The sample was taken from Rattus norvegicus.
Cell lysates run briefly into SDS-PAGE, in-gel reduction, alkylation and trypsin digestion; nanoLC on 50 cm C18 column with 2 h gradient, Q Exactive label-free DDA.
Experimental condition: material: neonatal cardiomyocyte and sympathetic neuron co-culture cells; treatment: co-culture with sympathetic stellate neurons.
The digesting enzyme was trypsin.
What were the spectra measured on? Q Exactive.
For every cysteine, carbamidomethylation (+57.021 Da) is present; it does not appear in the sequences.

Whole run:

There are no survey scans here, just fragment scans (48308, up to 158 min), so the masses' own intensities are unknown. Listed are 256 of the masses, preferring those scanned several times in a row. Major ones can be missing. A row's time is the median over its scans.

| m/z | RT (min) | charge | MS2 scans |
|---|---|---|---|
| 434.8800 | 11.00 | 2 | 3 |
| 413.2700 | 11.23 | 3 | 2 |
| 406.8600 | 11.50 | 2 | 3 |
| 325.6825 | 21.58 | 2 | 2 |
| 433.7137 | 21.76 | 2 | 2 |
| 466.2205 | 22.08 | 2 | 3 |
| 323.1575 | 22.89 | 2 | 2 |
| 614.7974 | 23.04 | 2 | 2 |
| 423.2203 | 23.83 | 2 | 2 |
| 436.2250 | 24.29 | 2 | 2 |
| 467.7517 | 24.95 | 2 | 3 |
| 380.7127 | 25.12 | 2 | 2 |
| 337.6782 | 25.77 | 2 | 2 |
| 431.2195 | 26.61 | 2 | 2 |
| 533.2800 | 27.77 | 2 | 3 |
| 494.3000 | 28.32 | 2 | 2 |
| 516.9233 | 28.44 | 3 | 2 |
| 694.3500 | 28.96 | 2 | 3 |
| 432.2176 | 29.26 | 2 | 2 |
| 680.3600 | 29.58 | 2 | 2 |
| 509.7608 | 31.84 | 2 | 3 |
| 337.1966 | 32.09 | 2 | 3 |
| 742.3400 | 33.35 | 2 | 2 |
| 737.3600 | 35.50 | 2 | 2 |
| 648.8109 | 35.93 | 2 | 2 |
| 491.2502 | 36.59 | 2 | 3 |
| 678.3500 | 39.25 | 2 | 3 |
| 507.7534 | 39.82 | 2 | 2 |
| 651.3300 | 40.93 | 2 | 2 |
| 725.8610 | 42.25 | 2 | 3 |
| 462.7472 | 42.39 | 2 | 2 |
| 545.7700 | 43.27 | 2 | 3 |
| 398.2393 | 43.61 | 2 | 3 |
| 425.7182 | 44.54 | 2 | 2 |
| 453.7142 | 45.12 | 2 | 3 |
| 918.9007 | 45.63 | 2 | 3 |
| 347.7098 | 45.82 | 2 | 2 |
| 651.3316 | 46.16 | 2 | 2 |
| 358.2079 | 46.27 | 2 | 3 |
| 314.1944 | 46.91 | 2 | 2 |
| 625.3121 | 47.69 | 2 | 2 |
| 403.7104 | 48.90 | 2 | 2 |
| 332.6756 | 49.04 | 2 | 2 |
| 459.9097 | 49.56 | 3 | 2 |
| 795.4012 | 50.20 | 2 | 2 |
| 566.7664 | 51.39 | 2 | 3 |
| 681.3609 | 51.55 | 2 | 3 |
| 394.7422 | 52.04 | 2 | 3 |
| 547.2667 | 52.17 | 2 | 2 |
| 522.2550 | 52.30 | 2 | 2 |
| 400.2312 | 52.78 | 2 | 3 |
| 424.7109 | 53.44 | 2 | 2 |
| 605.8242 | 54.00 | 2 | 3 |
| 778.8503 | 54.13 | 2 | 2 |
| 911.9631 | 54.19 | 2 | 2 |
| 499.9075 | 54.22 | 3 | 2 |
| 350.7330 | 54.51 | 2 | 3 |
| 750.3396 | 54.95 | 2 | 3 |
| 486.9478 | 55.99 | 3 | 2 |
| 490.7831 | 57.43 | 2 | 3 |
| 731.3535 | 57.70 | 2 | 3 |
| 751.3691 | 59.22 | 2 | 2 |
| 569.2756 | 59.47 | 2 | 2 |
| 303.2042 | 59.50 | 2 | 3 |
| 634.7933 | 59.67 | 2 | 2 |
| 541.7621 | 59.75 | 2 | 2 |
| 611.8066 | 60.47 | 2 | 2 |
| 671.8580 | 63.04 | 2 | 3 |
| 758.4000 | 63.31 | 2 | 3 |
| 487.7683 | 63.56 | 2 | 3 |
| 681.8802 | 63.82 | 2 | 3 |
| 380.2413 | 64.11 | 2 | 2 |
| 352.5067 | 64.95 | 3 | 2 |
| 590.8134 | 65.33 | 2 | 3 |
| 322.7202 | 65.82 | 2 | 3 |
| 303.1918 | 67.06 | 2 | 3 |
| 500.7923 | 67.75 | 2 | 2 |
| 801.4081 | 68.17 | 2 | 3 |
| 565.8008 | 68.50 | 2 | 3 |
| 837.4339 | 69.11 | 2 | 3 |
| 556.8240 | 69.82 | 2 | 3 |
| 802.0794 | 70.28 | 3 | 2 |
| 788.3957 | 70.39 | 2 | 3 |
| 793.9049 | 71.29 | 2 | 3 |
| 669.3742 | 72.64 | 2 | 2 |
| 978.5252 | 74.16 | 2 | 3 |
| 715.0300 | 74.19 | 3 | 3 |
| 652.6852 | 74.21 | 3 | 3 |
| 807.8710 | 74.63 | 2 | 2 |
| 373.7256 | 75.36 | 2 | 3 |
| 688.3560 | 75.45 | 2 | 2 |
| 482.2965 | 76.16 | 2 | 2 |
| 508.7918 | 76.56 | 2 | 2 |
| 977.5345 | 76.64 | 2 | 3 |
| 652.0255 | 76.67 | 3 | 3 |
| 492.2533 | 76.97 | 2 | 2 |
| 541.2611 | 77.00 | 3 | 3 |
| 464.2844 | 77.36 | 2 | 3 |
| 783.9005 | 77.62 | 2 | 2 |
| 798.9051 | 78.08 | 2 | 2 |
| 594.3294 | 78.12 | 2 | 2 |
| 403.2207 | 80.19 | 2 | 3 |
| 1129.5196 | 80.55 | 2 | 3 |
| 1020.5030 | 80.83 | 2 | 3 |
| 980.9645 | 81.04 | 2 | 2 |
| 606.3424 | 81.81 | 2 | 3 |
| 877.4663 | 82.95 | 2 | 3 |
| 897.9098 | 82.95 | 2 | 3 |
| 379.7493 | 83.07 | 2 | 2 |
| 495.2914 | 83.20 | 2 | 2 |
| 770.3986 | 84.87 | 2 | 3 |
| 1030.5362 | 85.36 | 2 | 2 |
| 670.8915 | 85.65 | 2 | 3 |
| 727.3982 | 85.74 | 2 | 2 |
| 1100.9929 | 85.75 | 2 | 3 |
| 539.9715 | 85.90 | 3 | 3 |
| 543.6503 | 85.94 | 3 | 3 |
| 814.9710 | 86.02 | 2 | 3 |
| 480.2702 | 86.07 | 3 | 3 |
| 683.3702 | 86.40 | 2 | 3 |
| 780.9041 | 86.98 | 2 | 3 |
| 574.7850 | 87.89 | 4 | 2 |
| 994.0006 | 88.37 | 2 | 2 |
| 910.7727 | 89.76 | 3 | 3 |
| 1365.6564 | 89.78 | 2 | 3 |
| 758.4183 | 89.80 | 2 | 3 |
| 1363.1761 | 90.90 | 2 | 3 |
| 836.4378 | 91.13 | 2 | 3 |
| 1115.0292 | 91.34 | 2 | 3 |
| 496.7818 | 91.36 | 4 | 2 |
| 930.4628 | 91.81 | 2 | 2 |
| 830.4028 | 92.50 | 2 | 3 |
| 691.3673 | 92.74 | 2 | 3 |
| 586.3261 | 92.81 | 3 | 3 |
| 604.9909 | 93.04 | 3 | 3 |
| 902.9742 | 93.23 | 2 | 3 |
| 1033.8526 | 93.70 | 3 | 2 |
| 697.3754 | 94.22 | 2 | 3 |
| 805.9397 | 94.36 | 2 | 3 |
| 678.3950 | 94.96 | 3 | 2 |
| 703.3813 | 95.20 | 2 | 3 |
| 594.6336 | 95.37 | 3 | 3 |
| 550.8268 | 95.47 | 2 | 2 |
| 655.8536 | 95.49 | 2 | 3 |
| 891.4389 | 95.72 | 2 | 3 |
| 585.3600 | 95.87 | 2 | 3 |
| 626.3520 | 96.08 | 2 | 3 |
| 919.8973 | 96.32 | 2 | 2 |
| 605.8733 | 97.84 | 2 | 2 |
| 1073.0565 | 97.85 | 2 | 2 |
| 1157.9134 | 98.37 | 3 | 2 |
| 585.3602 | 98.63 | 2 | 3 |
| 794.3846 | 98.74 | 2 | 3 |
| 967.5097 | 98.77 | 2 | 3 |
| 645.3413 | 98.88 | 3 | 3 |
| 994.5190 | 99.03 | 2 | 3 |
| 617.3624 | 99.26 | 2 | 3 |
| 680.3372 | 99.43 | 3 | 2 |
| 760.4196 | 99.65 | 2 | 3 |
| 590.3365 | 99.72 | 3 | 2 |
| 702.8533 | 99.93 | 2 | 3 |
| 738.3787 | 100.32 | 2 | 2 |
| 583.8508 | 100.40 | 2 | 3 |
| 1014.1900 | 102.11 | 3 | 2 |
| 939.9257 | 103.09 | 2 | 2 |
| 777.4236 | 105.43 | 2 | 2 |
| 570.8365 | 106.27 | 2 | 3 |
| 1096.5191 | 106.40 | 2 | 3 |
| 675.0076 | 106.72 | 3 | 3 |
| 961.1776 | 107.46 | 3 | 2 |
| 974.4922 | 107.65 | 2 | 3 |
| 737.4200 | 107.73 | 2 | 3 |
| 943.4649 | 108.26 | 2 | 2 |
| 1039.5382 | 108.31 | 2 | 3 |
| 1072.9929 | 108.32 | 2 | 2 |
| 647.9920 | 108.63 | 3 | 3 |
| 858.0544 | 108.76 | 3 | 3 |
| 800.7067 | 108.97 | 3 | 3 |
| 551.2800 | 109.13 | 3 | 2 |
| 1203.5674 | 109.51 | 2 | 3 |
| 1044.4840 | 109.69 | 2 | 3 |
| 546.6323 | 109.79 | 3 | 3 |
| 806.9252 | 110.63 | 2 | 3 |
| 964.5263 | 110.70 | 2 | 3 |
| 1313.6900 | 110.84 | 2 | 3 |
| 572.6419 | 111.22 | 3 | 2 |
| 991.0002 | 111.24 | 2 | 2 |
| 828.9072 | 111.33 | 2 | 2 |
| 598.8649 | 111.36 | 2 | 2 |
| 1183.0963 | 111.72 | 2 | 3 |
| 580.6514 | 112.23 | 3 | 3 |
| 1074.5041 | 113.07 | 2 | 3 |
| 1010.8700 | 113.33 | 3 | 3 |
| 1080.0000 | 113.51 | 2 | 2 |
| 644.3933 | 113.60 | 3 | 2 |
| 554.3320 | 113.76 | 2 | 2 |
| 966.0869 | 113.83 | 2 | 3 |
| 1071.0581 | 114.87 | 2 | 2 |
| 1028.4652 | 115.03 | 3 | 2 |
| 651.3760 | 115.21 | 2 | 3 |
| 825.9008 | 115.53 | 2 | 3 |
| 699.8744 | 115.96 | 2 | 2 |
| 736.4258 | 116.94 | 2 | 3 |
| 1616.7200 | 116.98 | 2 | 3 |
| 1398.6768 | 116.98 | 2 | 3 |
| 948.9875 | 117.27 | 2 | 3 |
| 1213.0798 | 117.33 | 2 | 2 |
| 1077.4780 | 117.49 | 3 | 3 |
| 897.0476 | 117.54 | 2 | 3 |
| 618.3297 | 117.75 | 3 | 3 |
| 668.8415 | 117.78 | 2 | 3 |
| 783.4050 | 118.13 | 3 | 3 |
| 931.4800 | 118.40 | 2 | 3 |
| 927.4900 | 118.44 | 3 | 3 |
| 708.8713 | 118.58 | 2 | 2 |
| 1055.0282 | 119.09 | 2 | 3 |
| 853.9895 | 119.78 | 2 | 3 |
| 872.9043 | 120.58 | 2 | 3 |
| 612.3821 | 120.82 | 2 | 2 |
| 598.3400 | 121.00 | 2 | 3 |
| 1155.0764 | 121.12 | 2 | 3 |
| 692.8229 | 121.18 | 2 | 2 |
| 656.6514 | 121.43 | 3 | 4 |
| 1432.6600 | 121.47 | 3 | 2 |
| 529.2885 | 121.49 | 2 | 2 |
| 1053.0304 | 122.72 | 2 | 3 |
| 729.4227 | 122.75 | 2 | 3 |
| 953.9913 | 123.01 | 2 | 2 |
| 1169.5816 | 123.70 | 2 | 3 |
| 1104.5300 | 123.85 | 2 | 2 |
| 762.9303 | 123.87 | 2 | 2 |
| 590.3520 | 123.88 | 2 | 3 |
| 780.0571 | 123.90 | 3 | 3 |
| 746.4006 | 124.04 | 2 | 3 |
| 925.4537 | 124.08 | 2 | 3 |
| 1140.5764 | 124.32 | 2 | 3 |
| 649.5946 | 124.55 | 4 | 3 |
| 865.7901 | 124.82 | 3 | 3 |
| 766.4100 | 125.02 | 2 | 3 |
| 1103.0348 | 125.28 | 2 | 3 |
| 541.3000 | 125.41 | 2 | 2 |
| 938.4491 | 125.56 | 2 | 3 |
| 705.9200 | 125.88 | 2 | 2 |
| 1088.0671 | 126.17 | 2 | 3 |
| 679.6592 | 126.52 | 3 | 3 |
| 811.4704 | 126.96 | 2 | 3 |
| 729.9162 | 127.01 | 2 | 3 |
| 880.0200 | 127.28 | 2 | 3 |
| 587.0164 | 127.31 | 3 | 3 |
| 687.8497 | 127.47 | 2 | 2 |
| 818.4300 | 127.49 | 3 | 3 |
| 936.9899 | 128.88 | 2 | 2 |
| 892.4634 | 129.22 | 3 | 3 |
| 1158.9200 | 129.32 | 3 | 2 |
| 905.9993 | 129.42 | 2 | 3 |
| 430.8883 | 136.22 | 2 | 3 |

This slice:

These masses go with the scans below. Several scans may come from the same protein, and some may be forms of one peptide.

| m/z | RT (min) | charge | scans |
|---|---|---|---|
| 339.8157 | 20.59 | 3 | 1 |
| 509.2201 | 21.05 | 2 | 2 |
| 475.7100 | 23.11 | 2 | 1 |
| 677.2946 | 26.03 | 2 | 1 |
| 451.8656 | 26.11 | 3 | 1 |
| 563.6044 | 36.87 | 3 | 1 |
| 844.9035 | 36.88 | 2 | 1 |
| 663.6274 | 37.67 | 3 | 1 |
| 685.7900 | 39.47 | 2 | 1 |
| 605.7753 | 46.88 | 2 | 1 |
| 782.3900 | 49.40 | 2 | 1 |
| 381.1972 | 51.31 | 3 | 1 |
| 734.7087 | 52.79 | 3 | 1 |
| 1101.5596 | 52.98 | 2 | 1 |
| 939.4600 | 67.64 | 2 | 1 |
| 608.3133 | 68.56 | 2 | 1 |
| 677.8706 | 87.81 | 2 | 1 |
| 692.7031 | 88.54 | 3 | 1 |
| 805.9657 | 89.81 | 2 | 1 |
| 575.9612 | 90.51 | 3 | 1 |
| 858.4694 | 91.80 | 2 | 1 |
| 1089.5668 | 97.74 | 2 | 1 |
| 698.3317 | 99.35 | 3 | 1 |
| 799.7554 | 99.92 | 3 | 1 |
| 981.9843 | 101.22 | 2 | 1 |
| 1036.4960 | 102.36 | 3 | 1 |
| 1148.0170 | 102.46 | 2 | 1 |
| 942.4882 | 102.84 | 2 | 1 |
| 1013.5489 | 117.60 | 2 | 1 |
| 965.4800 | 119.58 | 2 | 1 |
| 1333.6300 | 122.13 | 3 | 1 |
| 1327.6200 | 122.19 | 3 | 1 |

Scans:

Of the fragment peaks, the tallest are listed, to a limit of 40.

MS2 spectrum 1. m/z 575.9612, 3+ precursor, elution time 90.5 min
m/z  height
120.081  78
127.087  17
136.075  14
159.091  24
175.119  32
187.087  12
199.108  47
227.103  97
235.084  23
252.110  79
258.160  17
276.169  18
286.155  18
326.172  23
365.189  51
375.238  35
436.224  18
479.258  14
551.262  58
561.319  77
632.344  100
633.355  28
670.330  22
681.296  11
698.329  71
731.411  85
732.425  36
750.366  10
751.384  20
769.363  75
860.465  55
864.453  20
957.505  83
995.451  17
Top candidate: NHIADFAPEVAWVTR, 99%
From: Bifunctional glutamate/proline--tRNA ligase (Eprs1, A0A8I6GJ92)
Peak assignments:
175.119,y1
276.169,y2
375.238,y3
561.319,y4
632.344,y5
731.411,y6
860.465,y7
957.505,y8
479.258,y8++
252.110,b2
365.189,b3
436.224,b4
551.262,b5
698.329,b6
769.363,b7
995.451,b9
258.160,y2-H2O
235.084,b2-NH3
681.296,b6-NH3
670.330,a6
199.108,internal PE-CO
227.103,internal PE
286.155,internal WV
326.172,internal PEV
120.081,Imm-F
159.091,Imm-W

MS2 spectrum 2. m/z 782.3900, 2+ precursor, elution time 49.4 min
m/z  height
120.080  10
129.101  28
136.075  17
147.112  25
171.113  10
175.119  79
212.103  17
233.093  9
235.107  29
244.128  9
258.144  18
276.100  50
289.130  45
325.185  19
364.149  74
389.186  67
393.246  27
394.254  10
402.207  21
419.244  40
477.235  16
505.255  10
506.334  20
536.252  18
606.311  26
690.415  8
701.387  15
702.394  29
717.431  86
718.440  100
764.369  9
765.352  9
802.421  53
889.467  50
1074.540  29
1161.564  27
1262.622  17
Top candidate: IGMTSGQSPVTTEQK, 99%
From: Similar to KIAA2019 protein (Predicted) (RGD1309696_predicted, A6KBW4)
Peak assignments:
147.112,y1
505.255,y4
606.311,y5
802.421,y7
889.467,y8
1074.540,y10
1161.564,y11
1262.622,y12
171.113,b2
129.101,y1-H2O
258.144,y2-NH3

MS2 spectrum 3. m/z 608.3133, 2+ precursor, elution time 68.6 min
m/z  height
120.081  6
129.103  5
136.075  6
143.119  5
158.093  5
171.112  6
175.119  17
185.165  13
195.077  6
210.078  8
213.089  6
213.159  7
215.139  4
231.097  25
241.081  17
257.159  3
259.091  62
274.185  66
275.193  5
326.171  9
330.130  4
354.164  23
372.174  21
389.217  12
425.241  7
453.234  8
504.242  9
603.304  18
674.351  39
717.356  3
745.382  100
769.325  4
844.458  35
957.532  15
Top candidate: EELVAAVDDVR, 99%
From: Catenin alpha-1 (Ctnna1, Q5U302)
Peak assignments:
175.119,y1
274.185,y2
389.217,y3
504.242,y4
603.304,y5
674.351,y6
745.382,y7
844.458,y8
957.532,y9
259.091,b2
372.174,b3
158.093,y1-NH3
257.159,y2-NH3
241.081,b2-H2O
354.164,b3-H2O
453.234,b4-H2O
231.097,a2
143.119,internal VA-CO
171.112,internal VA
185.165,internal LV-CO
213.159,internal LV
330.130,internal VDD

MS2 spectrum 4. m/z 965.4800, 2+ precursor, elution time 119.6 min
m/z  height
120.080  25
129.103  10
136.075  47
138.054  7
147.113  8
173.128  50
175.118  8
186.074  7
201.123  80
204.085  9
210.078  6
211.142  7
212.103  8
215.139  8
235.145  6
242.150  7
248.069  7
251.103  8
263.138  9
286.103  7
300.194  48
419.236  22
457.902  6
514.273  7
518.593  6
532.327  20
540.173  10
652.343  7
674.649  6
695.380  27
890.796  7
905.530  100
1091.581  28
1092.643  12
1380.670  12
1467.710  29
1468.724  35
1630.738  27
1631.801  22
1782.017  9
Top candidate: SIVYSCEWPLYLRPF, 99%
From: Alpha-galactosidase (Gla, A6IVG1)
Peak assignments:
263.138,y2
419.236,y3
532.327,y4
695.380,y5
905.530,y7
1380.670,y10
1467.710,y11
201.123,b2
300.194,b3
173.128,a2
211.142,internal PL
248.069,internal SC
251.103,internal YS
540.173,internal YSCE
120.080,Imm-F
136.075,Imm-Y
1468.724,y11 iso1

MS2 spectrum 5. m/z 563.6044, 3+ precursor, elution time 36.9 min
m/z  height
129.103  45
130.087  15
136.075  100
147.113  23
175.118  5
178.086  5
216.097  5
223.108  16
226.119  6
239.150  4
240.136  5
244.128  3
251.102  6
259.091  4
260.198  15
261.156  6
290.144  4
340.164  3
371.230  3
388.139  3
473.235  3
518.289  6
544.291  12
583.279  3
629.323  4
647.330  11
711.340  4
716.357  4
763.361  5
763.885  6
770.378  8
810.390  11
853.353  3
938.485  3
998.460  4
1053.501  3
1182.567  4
Top candidate: YSQKEDKYEEEIK, 99%
From: Tropomyosin alpha-1 chain (Tpm1, P04692) (or a close relative)
Peak assignments:
147.113,y1
260.198,y2
518.289,y4
647.330,y5
810.390,y6
938.485,y7
1053.501,y8
1182.567,y9
763.361,y12++
251.102,b2
129.103,y1-H2O
130.087,y1-NH3
371.230,y3-H2O
629.323,y5-H2O
711.340,y11-NH3++
223.108,a2
216.097,internal SQ
244.128,internal DK
259.091,internal EE
473.235,internal SQKE
136.075,Imm-Y

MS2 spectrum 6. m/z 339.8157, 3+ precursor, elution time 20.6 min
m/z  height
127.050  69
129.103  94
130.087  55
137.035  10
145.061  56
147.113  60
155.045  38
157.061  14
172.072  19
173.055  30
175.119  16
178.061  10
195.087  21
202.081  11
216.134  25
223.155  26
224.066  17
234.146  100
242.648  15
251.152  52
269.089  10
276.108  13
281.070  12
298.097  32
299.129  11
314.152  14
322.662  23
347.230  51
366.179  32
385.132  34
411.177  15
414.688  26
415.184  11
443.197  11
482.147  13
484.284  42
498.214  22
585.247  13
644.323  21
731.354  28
Top candidate: DGNSCHLSK, 90%
From: Protein S100-A11 (S100a11, Q6B345)
Peak assignments:
147.113,y1
234.146,y2
347.230,y3
484.284,y4
242.648,y4++
644.323,y5
322.662,y5++
731.354,y6
366.179,y6++
173.055,b2
129.103,y1-H2O
130.087,y1-NH3
216.134,y2-H2O
314.152,y5-NH3++
414.688,y7-NH3++
443.197,y8-NH3++
155.045,b2-H2O
269.089,b3-H2O
145.061,a2
172.072,internal GN
202.081,internal NS
223.155,internal HL-CO
251.152,internal HL
298.097,internal CH
385.132,internal SCH
498.214,internal SCHL

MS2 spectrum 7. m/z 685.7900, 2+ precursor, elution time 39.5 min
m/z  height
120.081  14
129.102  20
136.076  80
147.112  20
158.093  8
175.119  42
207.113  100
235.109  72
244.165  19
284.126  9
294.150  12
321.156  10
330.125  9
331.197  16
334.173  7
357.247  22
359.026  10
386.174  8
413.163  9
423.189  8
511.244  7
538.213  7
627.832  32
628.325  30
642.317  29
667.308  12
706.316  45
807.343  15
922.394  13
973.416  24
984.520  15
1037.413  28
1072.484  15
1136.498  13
Top candidate: AYVDDTPADEM[+15.9949]K, 99%
From: Bifunctional glutamate/proline--tRNA ligase (Eprs1, A0A8I6GJ92)
Peak assignments:
147.112,y1
294.150,y2
423.189,y3
538.213,y4
706.316,y6
807.343,y7
922.394,y8
1037.413,y9
1136.498,y10
235.109,b2
334.173,b3
129.102,y1-H2O
973.416,y9-CH4SO
1072.484,y10-CH4SO
207.113,a2
284.126,internal PAD
136.076,Imm-Y

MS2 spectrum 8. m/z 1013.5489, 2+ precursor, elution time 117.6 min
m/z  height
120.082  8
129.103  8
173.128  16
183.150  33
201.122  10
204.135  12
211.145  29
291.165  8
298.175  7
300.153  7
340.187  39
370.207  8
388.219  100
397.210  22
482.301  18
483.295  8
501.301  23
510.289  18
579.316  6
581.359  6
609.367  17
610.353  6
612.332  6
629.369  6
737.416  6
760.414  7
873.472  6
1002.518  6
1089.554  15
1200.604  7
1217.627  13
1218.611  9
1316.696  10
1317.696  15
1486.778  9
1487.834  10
Top candidate: SIPLEGLVQSELMQLPSGK, 99%
From: Phenylalanine--tRNA ligase alpha subunit (Farsa, Q505J8)
Peak assignments:
204.135,y2
291.165,y3
388.219,y4
501.301,y5
629.369,y6
760.414,y7
873.472,y8
1002.518,y9
1089.554,y10
1217.627,y11
1316.696,y12
1486.778,y14
201.122,b2
298.175,b3
129.103,y1-H2O
370.207,y4-H2O
483.295,y5-H2O
612.332,y6-NH3
1200.604,y11-NH3
579.316,b6-H2O
173.128,a2
183.150,internal IP-CO
211.145,internal IP
300.153,internal LEG
340.187,internal PLE
397.210,internal PLEG
510.289,internal PLEGL
1317.696,y12 iso1

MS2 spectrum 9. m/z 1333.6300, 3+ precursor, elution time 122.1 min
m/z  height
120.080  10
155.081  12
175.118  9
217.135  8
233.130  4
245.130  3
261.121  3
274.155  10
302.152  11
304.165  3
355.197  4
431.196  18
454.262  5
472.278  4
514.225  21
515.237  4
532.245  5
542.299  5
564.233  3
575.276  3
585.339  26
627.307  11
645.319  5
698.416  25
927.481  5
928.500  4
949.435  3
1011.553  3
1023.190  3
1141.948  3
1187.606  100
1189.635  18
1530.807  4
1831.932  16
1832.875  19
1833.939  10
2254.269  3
Top candidate: TLSAVSSSTDPTSYDGFGPFM[+15.9949]PGFETIPYNDLPALER picked at isotope +3, 60%; or TLSAVSSSTDP[+15.9949]TSYDGFGPFMPGFETIPYNDLPALER picked at isotope +3, 10%; or TLSAVSSSTDPTSYDGFGP[+15.9949]FMPGFETIPYNDLPALER picked at isotope +3, 10%
From: Ornithine aminotransferase, mitochondrial (Oat, P04182)
Peak assignments for the leading candidate:
175.118,y1
304.165,y2
585.339,y5
698.416,y6
927.481,y8
1187.606,y10
1530.807,y13
1831.932,y16
472.278,b5
949.435,b10
355.197,b4-H2O
454.262,b5-H2O
155.081,internal GP
217.135,internal PF-CO
245.130,internal PF
302.152,internal FGP
431.196,internal PGFE
532.245,internal PGFET
564.233,internal PTSYD
120.080,Imm-F

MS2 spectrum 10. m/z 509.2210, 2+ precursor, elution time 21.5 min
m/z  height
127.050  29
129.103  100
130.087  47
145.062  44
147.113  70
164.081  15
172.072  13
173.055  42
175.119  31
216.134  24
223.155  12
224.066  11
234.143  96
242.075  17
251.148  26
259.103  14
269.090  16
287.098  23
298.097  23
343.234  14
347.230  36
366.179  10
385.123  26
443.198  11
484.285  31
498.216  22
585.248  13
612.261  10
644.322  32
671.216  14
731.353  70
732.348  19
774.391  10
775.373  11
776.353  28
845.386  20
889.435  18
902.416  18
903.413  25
Same neutral mass as scan 6, in a different charge state. Shared peaks include that scan's b2, y1, y2, y3, y4, y5, y6 and y6++.
Top candidate: DGNSCHLSK, 90%
From: Protein S100-A11 (S100a11, Q6B345)
Peak assignments:
147.113,y1
234.143,y2
347.230,y3
484.285,y4
644.322,y5
731.353,y6
366.179,y6++
845.386,y7
902.416,y8
173.055,b2
287.098,b3
671.216,b6
129.103,y1-H2O
130.087,y1-NH3
216.134,y2-H2O
443.198,y8-NH3++
269.090,b3-H2O
145.062,a2
259.103,a3
172.072,internal GN
223.155,internal HL-CO
251.148,internal HL
298.097,internal CH
498.216,internal SCHL

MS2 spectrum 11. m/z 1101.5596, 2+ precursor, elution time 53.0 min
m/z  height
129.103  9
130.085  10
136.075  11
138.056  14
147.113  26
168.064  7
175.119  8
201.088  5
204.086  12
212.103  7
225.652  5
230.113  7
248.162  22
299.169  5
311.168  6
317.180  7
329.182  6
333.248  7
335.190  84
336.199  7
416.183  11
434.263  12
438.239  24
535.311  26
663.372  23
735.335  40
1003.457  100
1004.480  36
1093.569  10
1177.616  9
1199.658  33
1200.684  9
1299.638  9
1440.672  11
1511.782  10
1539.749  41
Top candidate: TGQEYRPGNPPTAAVQTVSTK, 99%
From: Bifunctional glutamate/proline--tRNA ligase (Eprs1, A0A8I6GJ92)
Peak assignments:
147.113,y1
248.162,y2
335.190,y3
434.263,y4
535.311,y5
663.372,y6
1199.658,y12
416.183,b4
735.335,b6
1003.457,b9
1440.672,b14
1539.749,b15
129.103,y1-H2O
130.085,y1-NH3
317.180,y3-H2O
212.103,internal NP
230.113,internal QT
299.169,internal AVQ
329.182,internal VQT
136.075,Imm-Y

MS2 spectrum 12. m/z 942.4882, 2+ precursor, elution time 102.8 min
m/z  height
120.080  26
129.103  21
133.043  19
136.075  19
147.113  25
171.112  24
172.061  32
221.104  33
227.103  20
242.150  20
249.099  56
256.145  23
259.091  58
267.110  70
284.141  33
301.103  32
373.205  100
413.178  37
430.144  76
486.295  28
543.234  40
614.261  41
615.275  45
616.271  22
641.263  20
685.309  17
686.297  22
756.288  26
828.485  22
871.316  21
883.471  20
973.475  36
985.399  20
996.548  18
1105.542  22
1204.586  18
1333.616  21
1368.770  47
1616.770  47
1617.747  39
Top candidate: GLACNPGCIITQILPEK, 90%
From: Alpha-galactosidase (Gla, A6IVG1)
Peak assignments:
147.113,y1
373.205,y3
486.295,y4
828.485,y7
1368.770,y12
171.112,b2
242.150,b3
129.103,y1-H2O
133.043,Imm-C(cam)

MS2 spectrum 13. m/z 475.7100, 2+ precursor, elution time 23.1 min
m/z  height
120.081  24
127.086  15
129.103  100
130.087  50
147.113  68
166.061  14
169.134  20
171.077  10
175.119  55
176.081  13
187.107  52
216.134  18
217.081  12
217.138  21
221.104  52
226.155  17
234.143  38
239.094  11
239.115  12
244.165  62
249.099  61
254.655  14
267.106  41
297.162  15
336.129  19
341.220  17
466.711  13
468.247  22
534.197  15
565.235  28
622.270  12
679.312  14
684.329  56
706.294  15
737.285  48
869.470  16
Top candidate: EHSESFSK, 90%
From: Serine/threonine-protein kinase MRCK beta (Cdc42bpb, Q7TT49)
Peak assignments:
147.113,y1
234.143,y2
468.247,y4
684.329,y6
267.106,b2
129.103,y1-H2O
130.087,y1-NH3
216.134,y2-H2O
249.099,b2-H2O
336.129,b3-H2O
239.115,a2
466.711,precursor-H2O++
120.081,Imm-F

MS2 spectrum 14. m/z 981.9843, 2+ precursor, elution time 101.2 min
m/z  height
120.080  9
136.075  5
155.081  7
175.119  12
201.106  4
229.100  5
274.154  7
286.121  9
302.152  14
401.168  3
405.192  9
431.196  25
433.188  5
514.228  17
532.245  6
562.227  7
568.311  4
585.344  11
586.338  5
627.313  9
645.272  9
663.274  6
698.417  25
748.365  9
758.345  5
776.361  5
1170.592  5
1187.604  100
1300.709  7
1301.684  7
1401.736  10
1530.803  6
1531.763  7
Top candidate: MPGFETIPYNDLPALER, 99%
From: Ornithine aminotransferase, mitochondrial (Oat, P04182)
Peak assignments:
175.119,y1
698.417,y6
1187.604,y10
1401.736,y12
229.100,b2
286.121,b3
433.188,b4
562.227,b5
663.274,b6
776.361,b7
568.311,y5-NH3
1170.592,y10-NH3
645.272,b6-H2O
758.345,b7-H2O
201.106,a2
405.192,a4
748.365,a7
155.081,internal PG
302.152,internal PGF
120.080,Imm-F
136.075,Imm-Y

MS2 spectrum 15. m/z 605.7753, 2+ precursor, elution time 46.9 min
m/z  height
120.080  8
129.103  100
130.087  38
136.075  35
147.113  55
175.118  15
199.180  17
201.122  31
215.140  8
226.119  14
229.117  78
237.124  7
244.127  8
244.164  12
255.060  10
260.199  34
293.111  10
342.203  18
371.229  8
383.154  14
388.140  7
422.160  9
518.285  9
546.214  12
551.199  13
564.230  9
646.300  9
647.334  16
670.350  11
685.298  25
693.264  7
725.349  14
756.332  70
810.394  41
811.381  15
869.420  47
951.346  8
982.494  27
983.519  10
Relative to scan 5, the neutral mass is about 478.26 Da lighter. Shared peaks include scan 5's y1, y2, y4, y5 and y6.
Top candidate: [+27.9949]-EDKYEEEIK, 75%
From: Tropomyosin alpha-1 chain (Tpm1, P04692) (or a close relative), if the peptide is right
Peak assignments:
147.113,y1
260.199,y2
518.285,y4
647.334,y5
810.394,y6
564.230,b4
693.264,b5
951.346,b7
129.103,y1-H2O
130.087,y1-NH3
371.229,y3-H2O
255.060,b2-H2O
383.154,b3-H2O
546.214,b4-H2O
388.140,internal EEE
422.160,internal YEE
551.199,internal YEEE
136.075,Imm-Y

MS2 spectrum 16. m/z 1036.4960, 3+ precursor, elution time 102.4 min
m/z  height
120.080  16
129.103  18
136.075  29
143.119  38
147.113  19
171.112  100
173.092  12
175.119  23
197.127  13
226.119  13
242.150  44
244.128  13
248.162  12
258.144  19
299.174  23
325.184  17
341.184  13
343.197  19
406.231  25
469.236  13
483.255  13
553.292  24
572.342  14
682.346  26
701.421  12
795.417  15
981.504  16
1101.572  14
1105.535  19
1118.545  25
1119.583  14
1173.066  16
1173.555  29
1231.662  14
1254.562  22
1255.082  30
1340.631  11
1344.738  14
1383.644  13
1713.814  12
Top candidate: VAATSGLYGSNLMEHTEIDHWLEFSATK, 99%
From: Bifunctional glutamate/proline--tRNA ligase (Eprs1, A0A8I6GJ92)
Peak assignments:
147.113,y1
248.162,y2
406.231,y4
553.292,y5
682.346,y6
795.417,y7
981.504,y8
1118.545,y9
1713.814,y14
1173.066,y20++
1254.562,y21++
171.112,b2
242.150,b3
343.197,b4
129.103,y1-H2O
325.184,b4-H2O
469.236,b6-H2O
143.119,a2
173.092,internal AT
226.119,internal AAT-H2O
244.128,internal AAT
258.144,internal SGL
120.080,Imm-F
136.075,Imm-Y

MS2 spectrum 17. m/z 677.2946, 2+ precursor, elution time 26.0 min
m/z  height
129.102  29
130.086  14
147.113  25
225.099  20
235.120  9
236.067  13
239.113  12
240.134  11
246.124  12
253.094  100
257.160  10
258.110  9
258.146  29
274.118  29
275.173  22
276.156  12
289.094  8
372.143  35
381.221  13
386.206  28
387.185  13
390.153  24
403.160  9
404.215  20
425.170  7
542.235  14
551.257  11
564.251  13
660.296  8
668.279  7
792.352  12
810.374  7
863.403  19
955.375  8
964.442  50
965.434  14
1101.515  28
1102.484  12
Top candidate: DHHTADLCQ[+0.9840]QK, 85%; or DHHTADLCQQ[+0.9840]K, 15%
From: Protein-glutamine gamma-glutamyltransferase 2 (Tgm2, Q9WVJ6)
Peak assignments for the leading candidate:
147.113,y1
275.173,y2
404.215,y3
564.251,y4
792.352,y6
863.403,y7
964.442,y8
1101.515,y9
551.257,y9++
253.094,b2
390.153,b3
129.102,y1-H2O
130.086,y1-NH3
257.160,y2-H2O
258.146,y2-NH3
386.206,y3-H2O
387.185,y3-NH3
660.296,y5-NH3
372.143,b3-H2O
225.099,a2
239.113,internal HT
258.110,internal Q[+0.9840]Q

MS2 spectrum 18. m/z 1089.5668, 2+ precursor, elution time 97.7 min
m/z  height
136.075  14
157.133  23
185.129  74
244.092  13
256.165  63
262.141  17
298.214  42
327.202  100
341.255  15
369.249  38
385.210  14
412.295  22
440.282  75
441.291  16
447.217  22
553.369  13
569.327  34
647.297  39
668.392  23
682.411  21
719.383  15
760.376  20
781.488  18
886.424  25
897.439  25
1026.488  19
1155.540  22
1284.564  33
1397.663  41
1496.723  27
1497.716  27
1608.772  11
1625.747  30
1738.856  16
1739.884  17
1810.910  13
Top candidate: IAIAALEVLEEEHLAENADK, 99%
From: Ornithine aminotransferase, mitochondrial (Oat, P04182)
Peak assignments:
262.141,y2
447.217,y4
647.297,y6
760.376,y7
897.439,y8
1026.488,y9
1155.540,y10
1284.564,y11
1397.663,y12
1496.723,y13
1625.747,y14
1738.856,y15
185.129,b2
298.214,b3
369.249,b4
440.282,b5
553.369,b6
682.411,b7
781.488,b8
157.133,a2
341.255,a4
244.092,internal EN
256.165,internal AIA
327.202,internal AIAA
385.210,internal AALE
1497.716,y13 iso1

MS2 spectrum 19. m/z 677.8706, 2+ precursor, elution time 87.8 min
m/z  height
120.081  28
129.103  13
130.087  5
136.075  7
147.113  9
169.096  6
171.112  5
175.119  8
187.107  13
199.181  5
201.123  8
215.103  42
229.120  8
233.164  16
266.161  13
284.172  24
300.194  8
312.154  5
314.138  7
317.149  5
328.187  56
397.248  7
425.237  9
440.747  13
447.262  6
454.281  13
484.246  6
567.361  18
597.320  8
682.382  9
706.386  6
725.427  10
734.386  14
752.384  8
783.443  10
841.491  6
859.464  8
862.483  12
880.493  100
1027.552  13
Top candidate: VDLFPTDIGLHK, 99%
From: Protein-glutamine gamma-glutamyltransferase 2 (Tgm2, Q9WVJ6)
Peak assignments:
147.113,y1
284.172,y2
397.248,y3
454.281,y4
567.361,y5
682.382,y6
783.443,y7
880.493,y8
440.747,y8++
1027.552,y9
215.103,b2
328.187,b3
129.103,y1-H2O
130.087,y1-NH3
266.161,y2-H2O
862.483,y8-H2O
187.107,a2
300.194,a3
171.112,internal IG
201.123,internal DL-CO
229.120,internal DL
314.138,internal PTD
120.081,Imm-F

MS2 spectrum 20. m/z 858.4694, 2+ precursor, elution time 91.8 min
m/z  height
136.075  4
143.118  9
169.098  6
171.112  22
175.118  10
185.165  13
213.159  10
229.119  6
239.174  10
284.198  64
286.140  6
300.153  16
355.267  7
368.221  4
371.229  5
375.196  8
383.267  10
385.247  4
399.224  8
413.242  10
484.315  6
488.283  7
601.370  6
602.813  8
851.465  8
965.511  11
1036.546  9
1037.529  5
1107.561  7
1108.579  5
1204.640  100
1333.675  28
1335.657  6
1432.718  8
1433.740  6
Top candidate: GLLVEPAANSYLLAER, 99%
From: Protein-glutamine gamma-glutamyltransferase 2 (Tgm2, Q9WVJ6)
Peak assignments:
175.118,y1
375.196,y3
488.283,y4
601.370,y5
851.465,y7
965.511,y8
1036.546,y9
1107.561,y10
1204.640,y11
602.813,y11++
1333.675,y12
1432.718,y13
171.112,b2
284.198,b3
383.267,b4
143.118,a2
169.098,internal PA
185.165,internal LV-CO
213.159,internal LV
229.119,internal VE
136.075,Imm-Y

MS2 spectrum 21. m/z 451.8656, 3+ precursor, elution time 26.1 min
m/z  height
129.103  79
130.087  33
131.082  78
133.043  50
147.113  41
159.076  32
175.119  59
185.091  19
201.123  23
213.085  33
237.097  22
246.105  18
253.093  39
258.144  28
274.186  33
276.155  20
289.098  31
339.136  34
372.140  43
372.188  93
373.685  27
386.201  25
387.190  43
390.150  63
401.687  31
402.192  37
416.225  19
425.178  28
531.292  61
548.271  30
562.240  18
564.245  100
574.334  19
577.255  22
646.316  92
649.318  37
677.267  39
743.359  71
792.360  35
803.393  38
Same neutral mass as scan 17, in a different charge state and at about the same time. A modification may sit on another residue here, which would move the fragments between the two sites. Shared peaks include scan 17's b2, b3, y1, y4 and y6.
Top candidate: DHHTADLCQQ[+0.9840]K, 95%
From: Protein-glutamine gamma-glutamyltransferase 2 (Tgm2, Q9WVJ6)
Peak assignments:
147.113,y1
276.155,y2
564.245,y4
792.360,y6
253.093,b2
390.150,b3
246.105,b4++
562.240,b5
677.267,b6
339.136,b6++
129.103,y1-H2O
130.087,y1-NH3
258.144,y2-H2O
387.190,y3-NH3
372.140,b3-H2O
237.097,b4-H2O++
425.178,internal HTAD
133.043,Imm-C(cam)

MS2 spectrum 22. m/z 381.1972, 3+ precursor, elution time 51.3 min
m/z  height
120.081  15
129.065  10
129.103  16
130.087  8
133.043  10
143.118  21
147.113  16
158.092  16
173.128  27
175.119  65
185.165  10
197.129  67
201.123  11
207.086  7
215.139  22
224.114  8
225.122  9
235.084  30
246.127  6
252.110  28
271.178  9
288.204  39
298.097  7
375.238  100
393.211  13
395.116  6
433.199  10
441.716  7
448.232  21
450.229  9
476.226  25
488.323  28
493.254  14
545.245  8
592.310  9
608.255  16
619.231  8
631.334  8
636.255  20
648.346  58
Top candidate: ELNHCLSLR, 99%
From: Bifunctional glutamate/proline--tRNA ligase (Eprs1, A0A8I6GJ92)
Peak assignments:
175.119,y1
288.204,y2
375.238,y3
488.323,y4
648.346,y5
393.211,y6++
450.229,y7++
158.092,y1-NH3
271.178,y2-NH3
631.334,y5-NH3
441.716,y7-NH3++
225.122,b2-H2O
476.226,b4-H2O
636.255,b5-H2O
215.139,a2
173.128,internal LS-CO
201.123,internal LS
224.114,internal NH-CO
252.110,internal NH
298.097,internal HC
133.043,Imm-C(cam)

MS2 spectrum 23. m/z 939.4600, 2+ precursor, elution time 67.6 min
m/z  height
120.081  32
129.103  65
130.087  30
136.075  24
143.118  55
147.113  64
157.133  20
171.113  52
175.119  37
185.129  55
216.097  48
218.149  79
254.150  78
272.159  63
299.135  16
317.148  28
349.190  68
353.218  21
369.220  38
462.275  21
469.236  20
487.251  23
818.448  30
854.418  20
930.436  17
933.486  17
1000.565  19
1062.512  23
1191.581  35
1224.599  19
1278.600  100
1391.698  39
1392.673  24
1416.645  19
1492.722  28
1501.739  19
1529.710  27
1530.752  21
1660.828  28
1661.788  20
Top candidate: GITNTLSEEDREALMAK, 99%
From: Bifunctional glutamate/proline--tRNA ligase (Eprs1, A0A8I6GJ92)
Peak assignments:
147.113,y1
218.149,y2
349.190,y3
462.275,y4
818.448,y7
933.486,y8
1062.512,y9
1191.581,y10
1278.600,y11
1391.698,y12
1492.722,y13
854.418,y15++
171.113,b2
272.159,b3
487.251,b5
1416.645,b13
129.103,y1-H2O
130.087,y1-NH3
254.150,b3-H2O
469.236,b5-H2O
143.118,a2
157.133,internal AL-CO
185.129,internal AL
216.097,internal TN
299.135,internal TNT-H2O
317.148,internal TNT

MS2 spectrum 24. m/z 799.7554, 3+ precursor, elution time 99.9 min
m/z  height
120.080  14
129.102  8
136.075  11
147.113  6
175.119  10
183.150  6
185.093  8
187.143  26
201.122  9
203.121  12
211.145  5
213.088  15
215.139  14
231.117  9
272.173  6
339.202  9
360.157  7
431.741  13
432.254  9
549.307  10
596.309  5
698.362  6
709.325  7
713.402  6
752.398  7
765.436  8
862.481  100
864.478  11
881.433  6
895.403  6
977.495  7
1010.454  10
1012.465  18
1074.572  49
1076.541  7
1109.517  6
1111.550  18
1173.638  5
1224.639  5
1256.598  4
Top candidate: MVEPIQGEAGVIVPDPGYLTGVR, 99%
From: Ornithine aminotransferase, mitochondrial (Oat, P04182)
Peak assignments:
175.119,y1
432.254,y4
765.436,y7
862.481,y8
431.741,y8++
977.495,y9
1074.572,y10
1173.638,y11
231.117,b2
360.157,b3
698.362,b6
1012.465,b10
1111.550,b11
1224.639,b12
713.402,y14-NH3++
203.121,a2
183.150,internal PI-CO
185.093,internal PD-CO
187.143,internal LT-CO
211.145,internal PI
213.088,internal PD
215.139,internal LT
339.202,internal PIQ
596.309,internal PIQGEA
136.075,Imm-Y

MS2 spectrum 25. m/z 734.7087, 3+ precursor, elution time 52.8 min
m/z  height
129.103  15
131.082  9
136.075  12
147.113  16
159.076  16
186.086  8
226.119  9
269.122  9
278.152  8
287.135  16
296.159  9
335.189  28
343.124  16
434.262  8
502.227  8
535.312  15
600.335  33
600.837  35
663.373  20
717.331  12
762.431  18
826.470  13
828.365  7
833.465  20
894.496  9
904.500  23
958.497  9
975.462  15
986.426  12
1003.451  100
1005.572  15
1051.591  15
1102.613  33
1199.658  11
Same neutral mass as scan 11, in a different charge state and at about the same time. Recurring here: that scan's b9, y1, y3, y4, y5, y6 and y12.
Top candidate: TGQEYRPGNPPTAAVQTVSTK, 99%
From: Bifunctional glutamate/proline--tRNA ligase (Eprs1, A0A8I6GJ92)
Peak assignments:
147.113,y1
335.189,y3
434.262,y4
535.312,y5
663.373,y6
762.431,y7
833.465,y8
904.500,y9
1005.572,y10
1102.613,y11
1199.658,y12
600.335,y12++
958.497,y18++
159.076,b2
287.135,b3
1003.451,b9
502.227,b9++
129.103,y1-H2O
269.122,b3-H2O
717.331,b6-H2O
986.426,b9-NH3
131.082,a2
975.462,a9
186.086,internal GQ
278.152,internal PPT-H2O
296.159,internal PPT
136.075,Imm-Y
600.837,y12++ iso1

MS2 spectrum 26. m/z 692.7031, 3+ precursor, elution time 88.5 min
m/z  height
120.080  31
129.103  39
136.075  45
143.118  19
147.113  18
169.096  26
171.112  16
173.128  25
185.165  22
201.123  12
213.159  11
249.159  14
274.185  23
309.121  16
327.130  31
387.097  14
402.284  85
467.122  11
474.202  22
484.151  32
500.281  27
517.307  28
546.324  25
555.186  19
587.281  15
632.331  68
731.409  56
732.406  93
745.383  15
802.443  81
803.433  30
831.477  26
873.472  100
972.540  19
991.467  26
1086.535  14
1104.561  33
Top candidate: ESQFLKEELVAAVDDVRK, 99%
From: Catenin alpha-1 (Ctnna1, Q5U302)
Peak assignments:
147.113,y1
402.284,y3
517.307,y4
632.331,y5
731.409,y6
802.443,y7
873.472,y8
972.540,y9
991.467,b8
1104.561,b9
129.103,y1-H2O
500.281,y4-NH3
327.130,b3-H2O
474.202,b4-H2O
587.281,b5-H2O
1086.535,b9-H2O
143.118,internal VA-CO
171.112,internal VA
185.165,internal LV-CO
213.159,internal LV
120.080,Imm-F

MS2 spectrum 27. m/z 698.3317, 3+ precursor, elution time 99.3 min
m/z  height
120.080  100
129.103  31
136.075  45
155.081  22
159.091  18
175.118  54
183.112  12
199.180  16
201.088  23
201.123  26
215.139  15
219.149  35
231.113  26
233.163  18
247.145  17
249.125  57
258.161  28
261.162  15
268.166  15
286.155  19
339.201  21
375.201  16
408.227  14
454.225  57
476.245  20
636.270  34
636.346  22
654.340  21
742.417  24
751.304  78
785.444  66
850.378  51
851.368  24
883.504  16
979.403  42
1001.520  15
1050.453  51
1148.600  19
Top candidate: EFPGLADVTIAEVDCTAER, 90%
From: protein disulfide-isomerase (Txndc5, A0ABK0M279)
Peak assignments:
175.118,y1
375.201,y3
476.245,y4
636.270,y5
751.304,y6
850.378,y7
979.403,y8
1050.453,y9
286.155,y2-H2O
249.125,a2
155.081,internal PG
183.112,internal VT-H2O
201.088,internal AE
201.123,internal VT
215.139,internal TI
268.166,internal PGL
339.201,internal PGLA
120.080,Imm-F

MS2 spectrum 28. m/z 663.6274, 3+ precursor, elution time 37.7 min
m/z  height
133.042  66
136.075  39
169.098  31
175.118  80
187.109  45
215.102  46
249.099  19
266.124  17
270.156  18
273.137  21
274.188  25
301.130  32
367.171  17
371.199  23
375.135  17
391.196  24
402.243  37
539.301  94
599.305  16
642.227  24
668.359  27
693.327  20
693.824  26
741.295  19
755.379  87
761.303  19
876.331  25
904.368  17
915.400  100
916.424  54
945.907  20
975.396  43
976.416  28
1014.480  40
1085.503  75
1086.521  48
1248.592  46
Top candidate: VDCTQHYAVCSEHQVR, 99%
From: protein disulfide-isomerase (Txndc5, A0ABK0M279)
Peak assignments:
175.118,y1
274.188,y2
402.243,y3
539.301,y4
270.156,y4++
668.359,y5
755.379,y6
915.400,y7
1014.480,y8
1085.503,y9
1248.592,y10
693.327,y11++
215.102,b2
375.135,b3
741.295,b6
904.368,b7
975.396,b8
187.109,a2
266.124,internal QH
301.130,internal HY
367.171,internal TQH
133.042,Imm-C(cam)
136.075,Imm-Y
693.824,y11++ iso1

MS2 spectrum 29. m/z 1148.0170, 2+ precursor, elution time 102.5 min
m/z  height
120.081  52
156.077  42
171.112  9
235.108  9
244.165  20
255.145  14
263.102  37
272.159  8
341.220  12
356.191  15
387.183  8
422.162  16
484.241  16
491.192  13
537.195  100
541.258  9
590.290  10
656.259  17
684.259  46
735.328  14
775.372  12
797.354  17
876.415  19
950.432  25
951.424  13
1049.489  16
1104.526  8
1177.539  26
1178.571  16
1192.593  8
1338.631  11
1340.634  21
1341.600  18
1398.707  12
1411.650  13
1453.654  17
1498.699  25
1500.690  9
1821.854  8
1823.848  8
Top candidate: [-17.0265]-QYFDFLSAYGAVSQGHCHPK, 99%
From: Ornithine aminotransferase, mitochondrial (Oat, P04182)
Peak assignments:
244.165,y2
541.258,y4
735.328,y6
950.432,y8
1049.489,y9
1177.539,y11
1340.634,y12
1411.650,y13
1498.699,y14
537.195,b4
684.259,b5
797.354,b6
171.112,internal AV
235.108,internal AY
263.102,internal FD
272.159,internal LSA
120.081,Imm-F

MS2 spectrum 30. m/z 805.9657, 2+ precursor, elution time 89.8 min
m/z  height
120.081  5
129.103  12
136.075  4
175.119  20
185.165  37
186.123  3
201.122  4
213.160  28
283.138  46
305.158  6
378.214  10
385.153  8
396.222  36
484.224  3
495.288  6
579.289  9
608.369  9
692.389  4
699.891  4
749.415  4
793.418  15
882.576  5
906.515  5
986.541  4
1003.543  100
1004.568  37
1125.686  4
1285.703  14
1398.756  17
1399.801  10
Top candidate: LVIN[-17.0265]GKPITIFQER, 70%
From: Glyceraldehyde-3-phosphate dehydrogenase (Gapdh, P04797), if the peptide is right
Peak assignments:
175.119,y1
579.289,y4
793.418,y6
906.515,y7
1003.543,y8
1285.703,y11
1398.756,y12
699.891,y12++
749.415,y13++
213.160,b2
608.369,b6
986.541,y8-NH3
185.165,a2
186.123,internal GK
283.138,internal N[-17.0265]GK
396.222,internal IN[-17.0265]GK
120.081,Imm-F

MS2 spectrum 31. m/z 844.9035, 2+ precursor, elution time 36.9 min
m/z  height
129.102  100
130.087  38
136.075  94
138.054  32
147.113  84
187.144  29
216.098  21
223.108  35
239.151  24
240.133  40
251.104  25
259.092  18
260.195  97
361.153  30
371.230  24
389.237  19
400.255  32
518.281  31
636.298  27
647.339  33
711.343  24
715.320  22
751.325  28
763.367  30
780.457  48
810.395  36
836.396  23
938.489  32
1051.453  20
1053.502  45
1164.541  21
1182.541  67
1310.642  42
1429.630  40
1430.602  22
Same neutral mass as scan 5, in a different charge state and at about the same time. Shared peaks include scan 5's y1, y2, y4, y6, y7, y8, y9 and y12++.
Top candidate: YSQKEDKYEEEIK, 99%
From: Tropomyosin alpha-1 chain (Tpm1, P04692) (or a close relative)
Peak assignments:
147.113,y1
260.195,y2
389.237,y3
518.281,y4
810.395,y6
938.489,y7
1053.502,y8
1182.541,y9
1310.642,y10
763.367,y12++
251.104,b2
636.298,b5
751.325,b6
1429.630,b11
715.320,b11++
129.102,y1-H2O
130.087,y1-NH3
371.230,y3-H2O
1164.541,y9-H2O
711.343,y11-NH3++
361.153,b3-H2O
223.108,a2
836.396,precursor-NH3++
216.098,internal SQ
259.092,internal EE
136.075,Imm-Y

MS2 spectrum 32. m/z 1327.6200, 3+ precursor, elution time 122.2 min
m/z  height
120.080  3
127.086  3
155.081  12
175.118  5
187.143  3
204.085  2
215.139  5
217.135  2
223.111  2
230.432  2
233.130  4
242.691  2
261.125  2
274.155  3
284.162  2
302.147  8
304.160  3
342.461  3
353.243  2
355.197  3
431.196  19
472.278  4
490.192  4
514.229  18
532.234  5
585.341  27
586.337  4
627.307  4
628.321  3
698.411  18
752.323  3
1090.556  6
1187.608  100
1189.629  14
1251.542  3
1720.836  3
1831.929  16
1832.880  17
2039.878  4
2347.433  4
Top candidate: TLSAVSSSTDPTSYDGFGPFMPGFETIPYNDLPALER picked at isotope +1, 90%
From: Ornithine aminotransferase, mitochondrial (Oat, P04182)
Peak assignments:
175.118,y1
304.160,y2
585.341,y5
1090.556,y9
1187.608,y10
1831.929,y16
215.139,b2
472.278,b5
284.162,b3-H2O
355.197,b4-H2O
187.143,a2
127.086,internal GP-CO
155.081,internal GP
233.130,internal PY-CO
261.125,internal PY
431.196,internal PGFE
490.192,internal PYND
120.080,Imm-F

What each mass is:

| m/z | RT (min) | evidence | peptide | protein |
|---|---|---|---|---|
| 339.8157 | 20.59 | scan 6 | DGNSCHLSK | S100a11 |
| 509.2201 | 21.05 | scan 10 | DGNSCHLSK | S100a11 |
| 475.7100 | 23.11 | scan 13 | EHSESFSK | Cdc42bpb |
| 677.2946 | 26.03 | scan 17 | DHHTADLCQ[+0.9840]QK (site uncertain) | Tgm2 |
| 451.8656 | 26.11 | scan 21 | DHHTADLCQQ[+0.9840]K | Tgm2 |
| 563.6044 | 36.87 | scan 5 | YSQKEDKYEEEIK | Tpm1 (or a close relative) |
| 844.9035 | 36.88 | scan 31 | YSQKEDKYEEEIK | Tpm1 (or a close relative) |
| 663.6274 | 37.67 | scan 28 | VDCTQHYAVCSEHQVR | Txndc5 |
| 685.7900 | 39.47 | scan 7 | AYVDDTPADEM[+15.9949]K | Eprs1 |
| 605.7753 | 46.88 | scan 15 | [+27.9949]-EDKYEEEIK (uncertain) | Tpm1 (or a close relative), if the peptide is right |
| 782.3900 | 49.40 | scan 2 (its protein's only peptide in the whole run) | IGMTSGQSPVTTEQK | Similar to KIAA2019 protein (Predicted) (A6KBW4) (rests on one peptide) |
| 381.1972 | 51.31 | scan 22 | ELNHCLSLR | Eprs1 |
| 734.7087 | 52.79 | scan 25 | TGQEYRPGNPPTAAVQTVSTK | Eprs1 |
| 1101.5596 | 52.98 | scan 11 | TGQEYRPGNPPTAAVQTVSTK | Eprs1 |
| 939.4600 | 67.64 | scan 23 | GITNTLSEEDREALMAK | Eprs1 |
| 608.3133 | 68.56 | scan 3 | EELVAAVDDVR | Ctnna1 |
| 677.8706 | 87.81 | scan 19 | VDLFPTDIGLHK | Tgm2 |
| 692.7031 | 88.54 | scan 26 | ESQFLKEELVAAVDDVRK | Ctnna1 |
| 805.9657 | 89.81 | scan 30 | LVIN[-17.0265]GKPITIFQER (uncertain) | Gapdh, if the peptide is right |
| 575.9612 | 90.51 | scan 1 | NHIADFAPEVAWVTR | Eprs1 |
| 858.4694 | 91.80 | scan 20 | GLLVEPAANSYLLAER | Tgm2 |
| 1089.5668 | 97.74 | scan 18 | IAIAALEVLEEEHLAENADK | Oat |
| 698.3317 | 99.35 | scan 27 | EFPGLADVTIAEVDCTAER | Txndc5 |
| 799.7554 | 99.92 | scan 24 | MVEPIQGEAGVIVPDPGYLTGVR | Oat |
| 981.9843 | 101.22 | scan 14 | MPGFETIPYNDLPALER | Oat |
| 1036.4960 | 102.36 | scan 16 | VAATSGLYGSNLMEHTEIDHWLEFSATK | Eprs1 |
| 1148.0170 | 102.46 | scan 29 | [-17.0265]-QYFDFLSAYGAVSQGHCHPK | Oat |
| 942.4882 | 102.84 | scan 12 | GLACNPGCIITQILPEK | Gla |
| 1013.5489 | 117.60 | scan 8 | SIPLEGLVQSELMQLPSGK | Farsa |
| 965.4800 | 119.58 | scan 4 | SIVYSCEWPLYLRPF | Gla |
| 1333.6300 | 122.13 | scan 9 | TLSAVSSSTDPTSYDGFGPFM[+15.9949]PGFETIPYNDLPALER picked at isotope +3 (site uncertain) | Oat |
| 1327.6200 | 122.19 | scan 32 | TLSAVSSSTDPTSYDGFGPFMPGFETIPYNDLPALER picked at isotope +1 | Oat |

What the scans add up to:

- Scans 1, 7, 11, 16, 22, 23 and 25: 6 peptides of Bifunctional glutamate/proline--tRNA ligase (Eprs1, A0A8I6GJ92). These scans cover residues 61-88, 101-109, 289-300, 802-822, 1099-1113 and 1317-1333 of its 1519 residues.
- Scans 3 and 26: 2 peptides of Catenin alpha-1 (Ctnna1, Q5U302). These scans cover residues 96-113 of its 922 residues.
- Scans 4 and 12: 2 peptides of Alpha-galactosidase (Gla, A6IVG1). These scans cover residues 199-213 and 377-393 of its 421 residues.
- Scans 9, 14, 18, 24, 29 and 32: 5 peptides of Ornithine aminotransferase, mitochondrial (Oat, P04182). These scans cover residues 77-96, 181-217, 228-250 and 332-351 of its 439 residues.
- Scans 17, 19, 20 and 21: 3 peptides of Protein-glutamine gamma-glutamyltransferase 2 (Tgm2, Q9WVJ6). These scans cover residues 20-30, 564-579 and 651-662 of its 686 residues.
- Scans 27 and 28: 2 peptides of protein disulfide-isomerase (Txndc5, A0ABK0M279). These scans cover residues 246-261 and 367-385 of its 432 residues.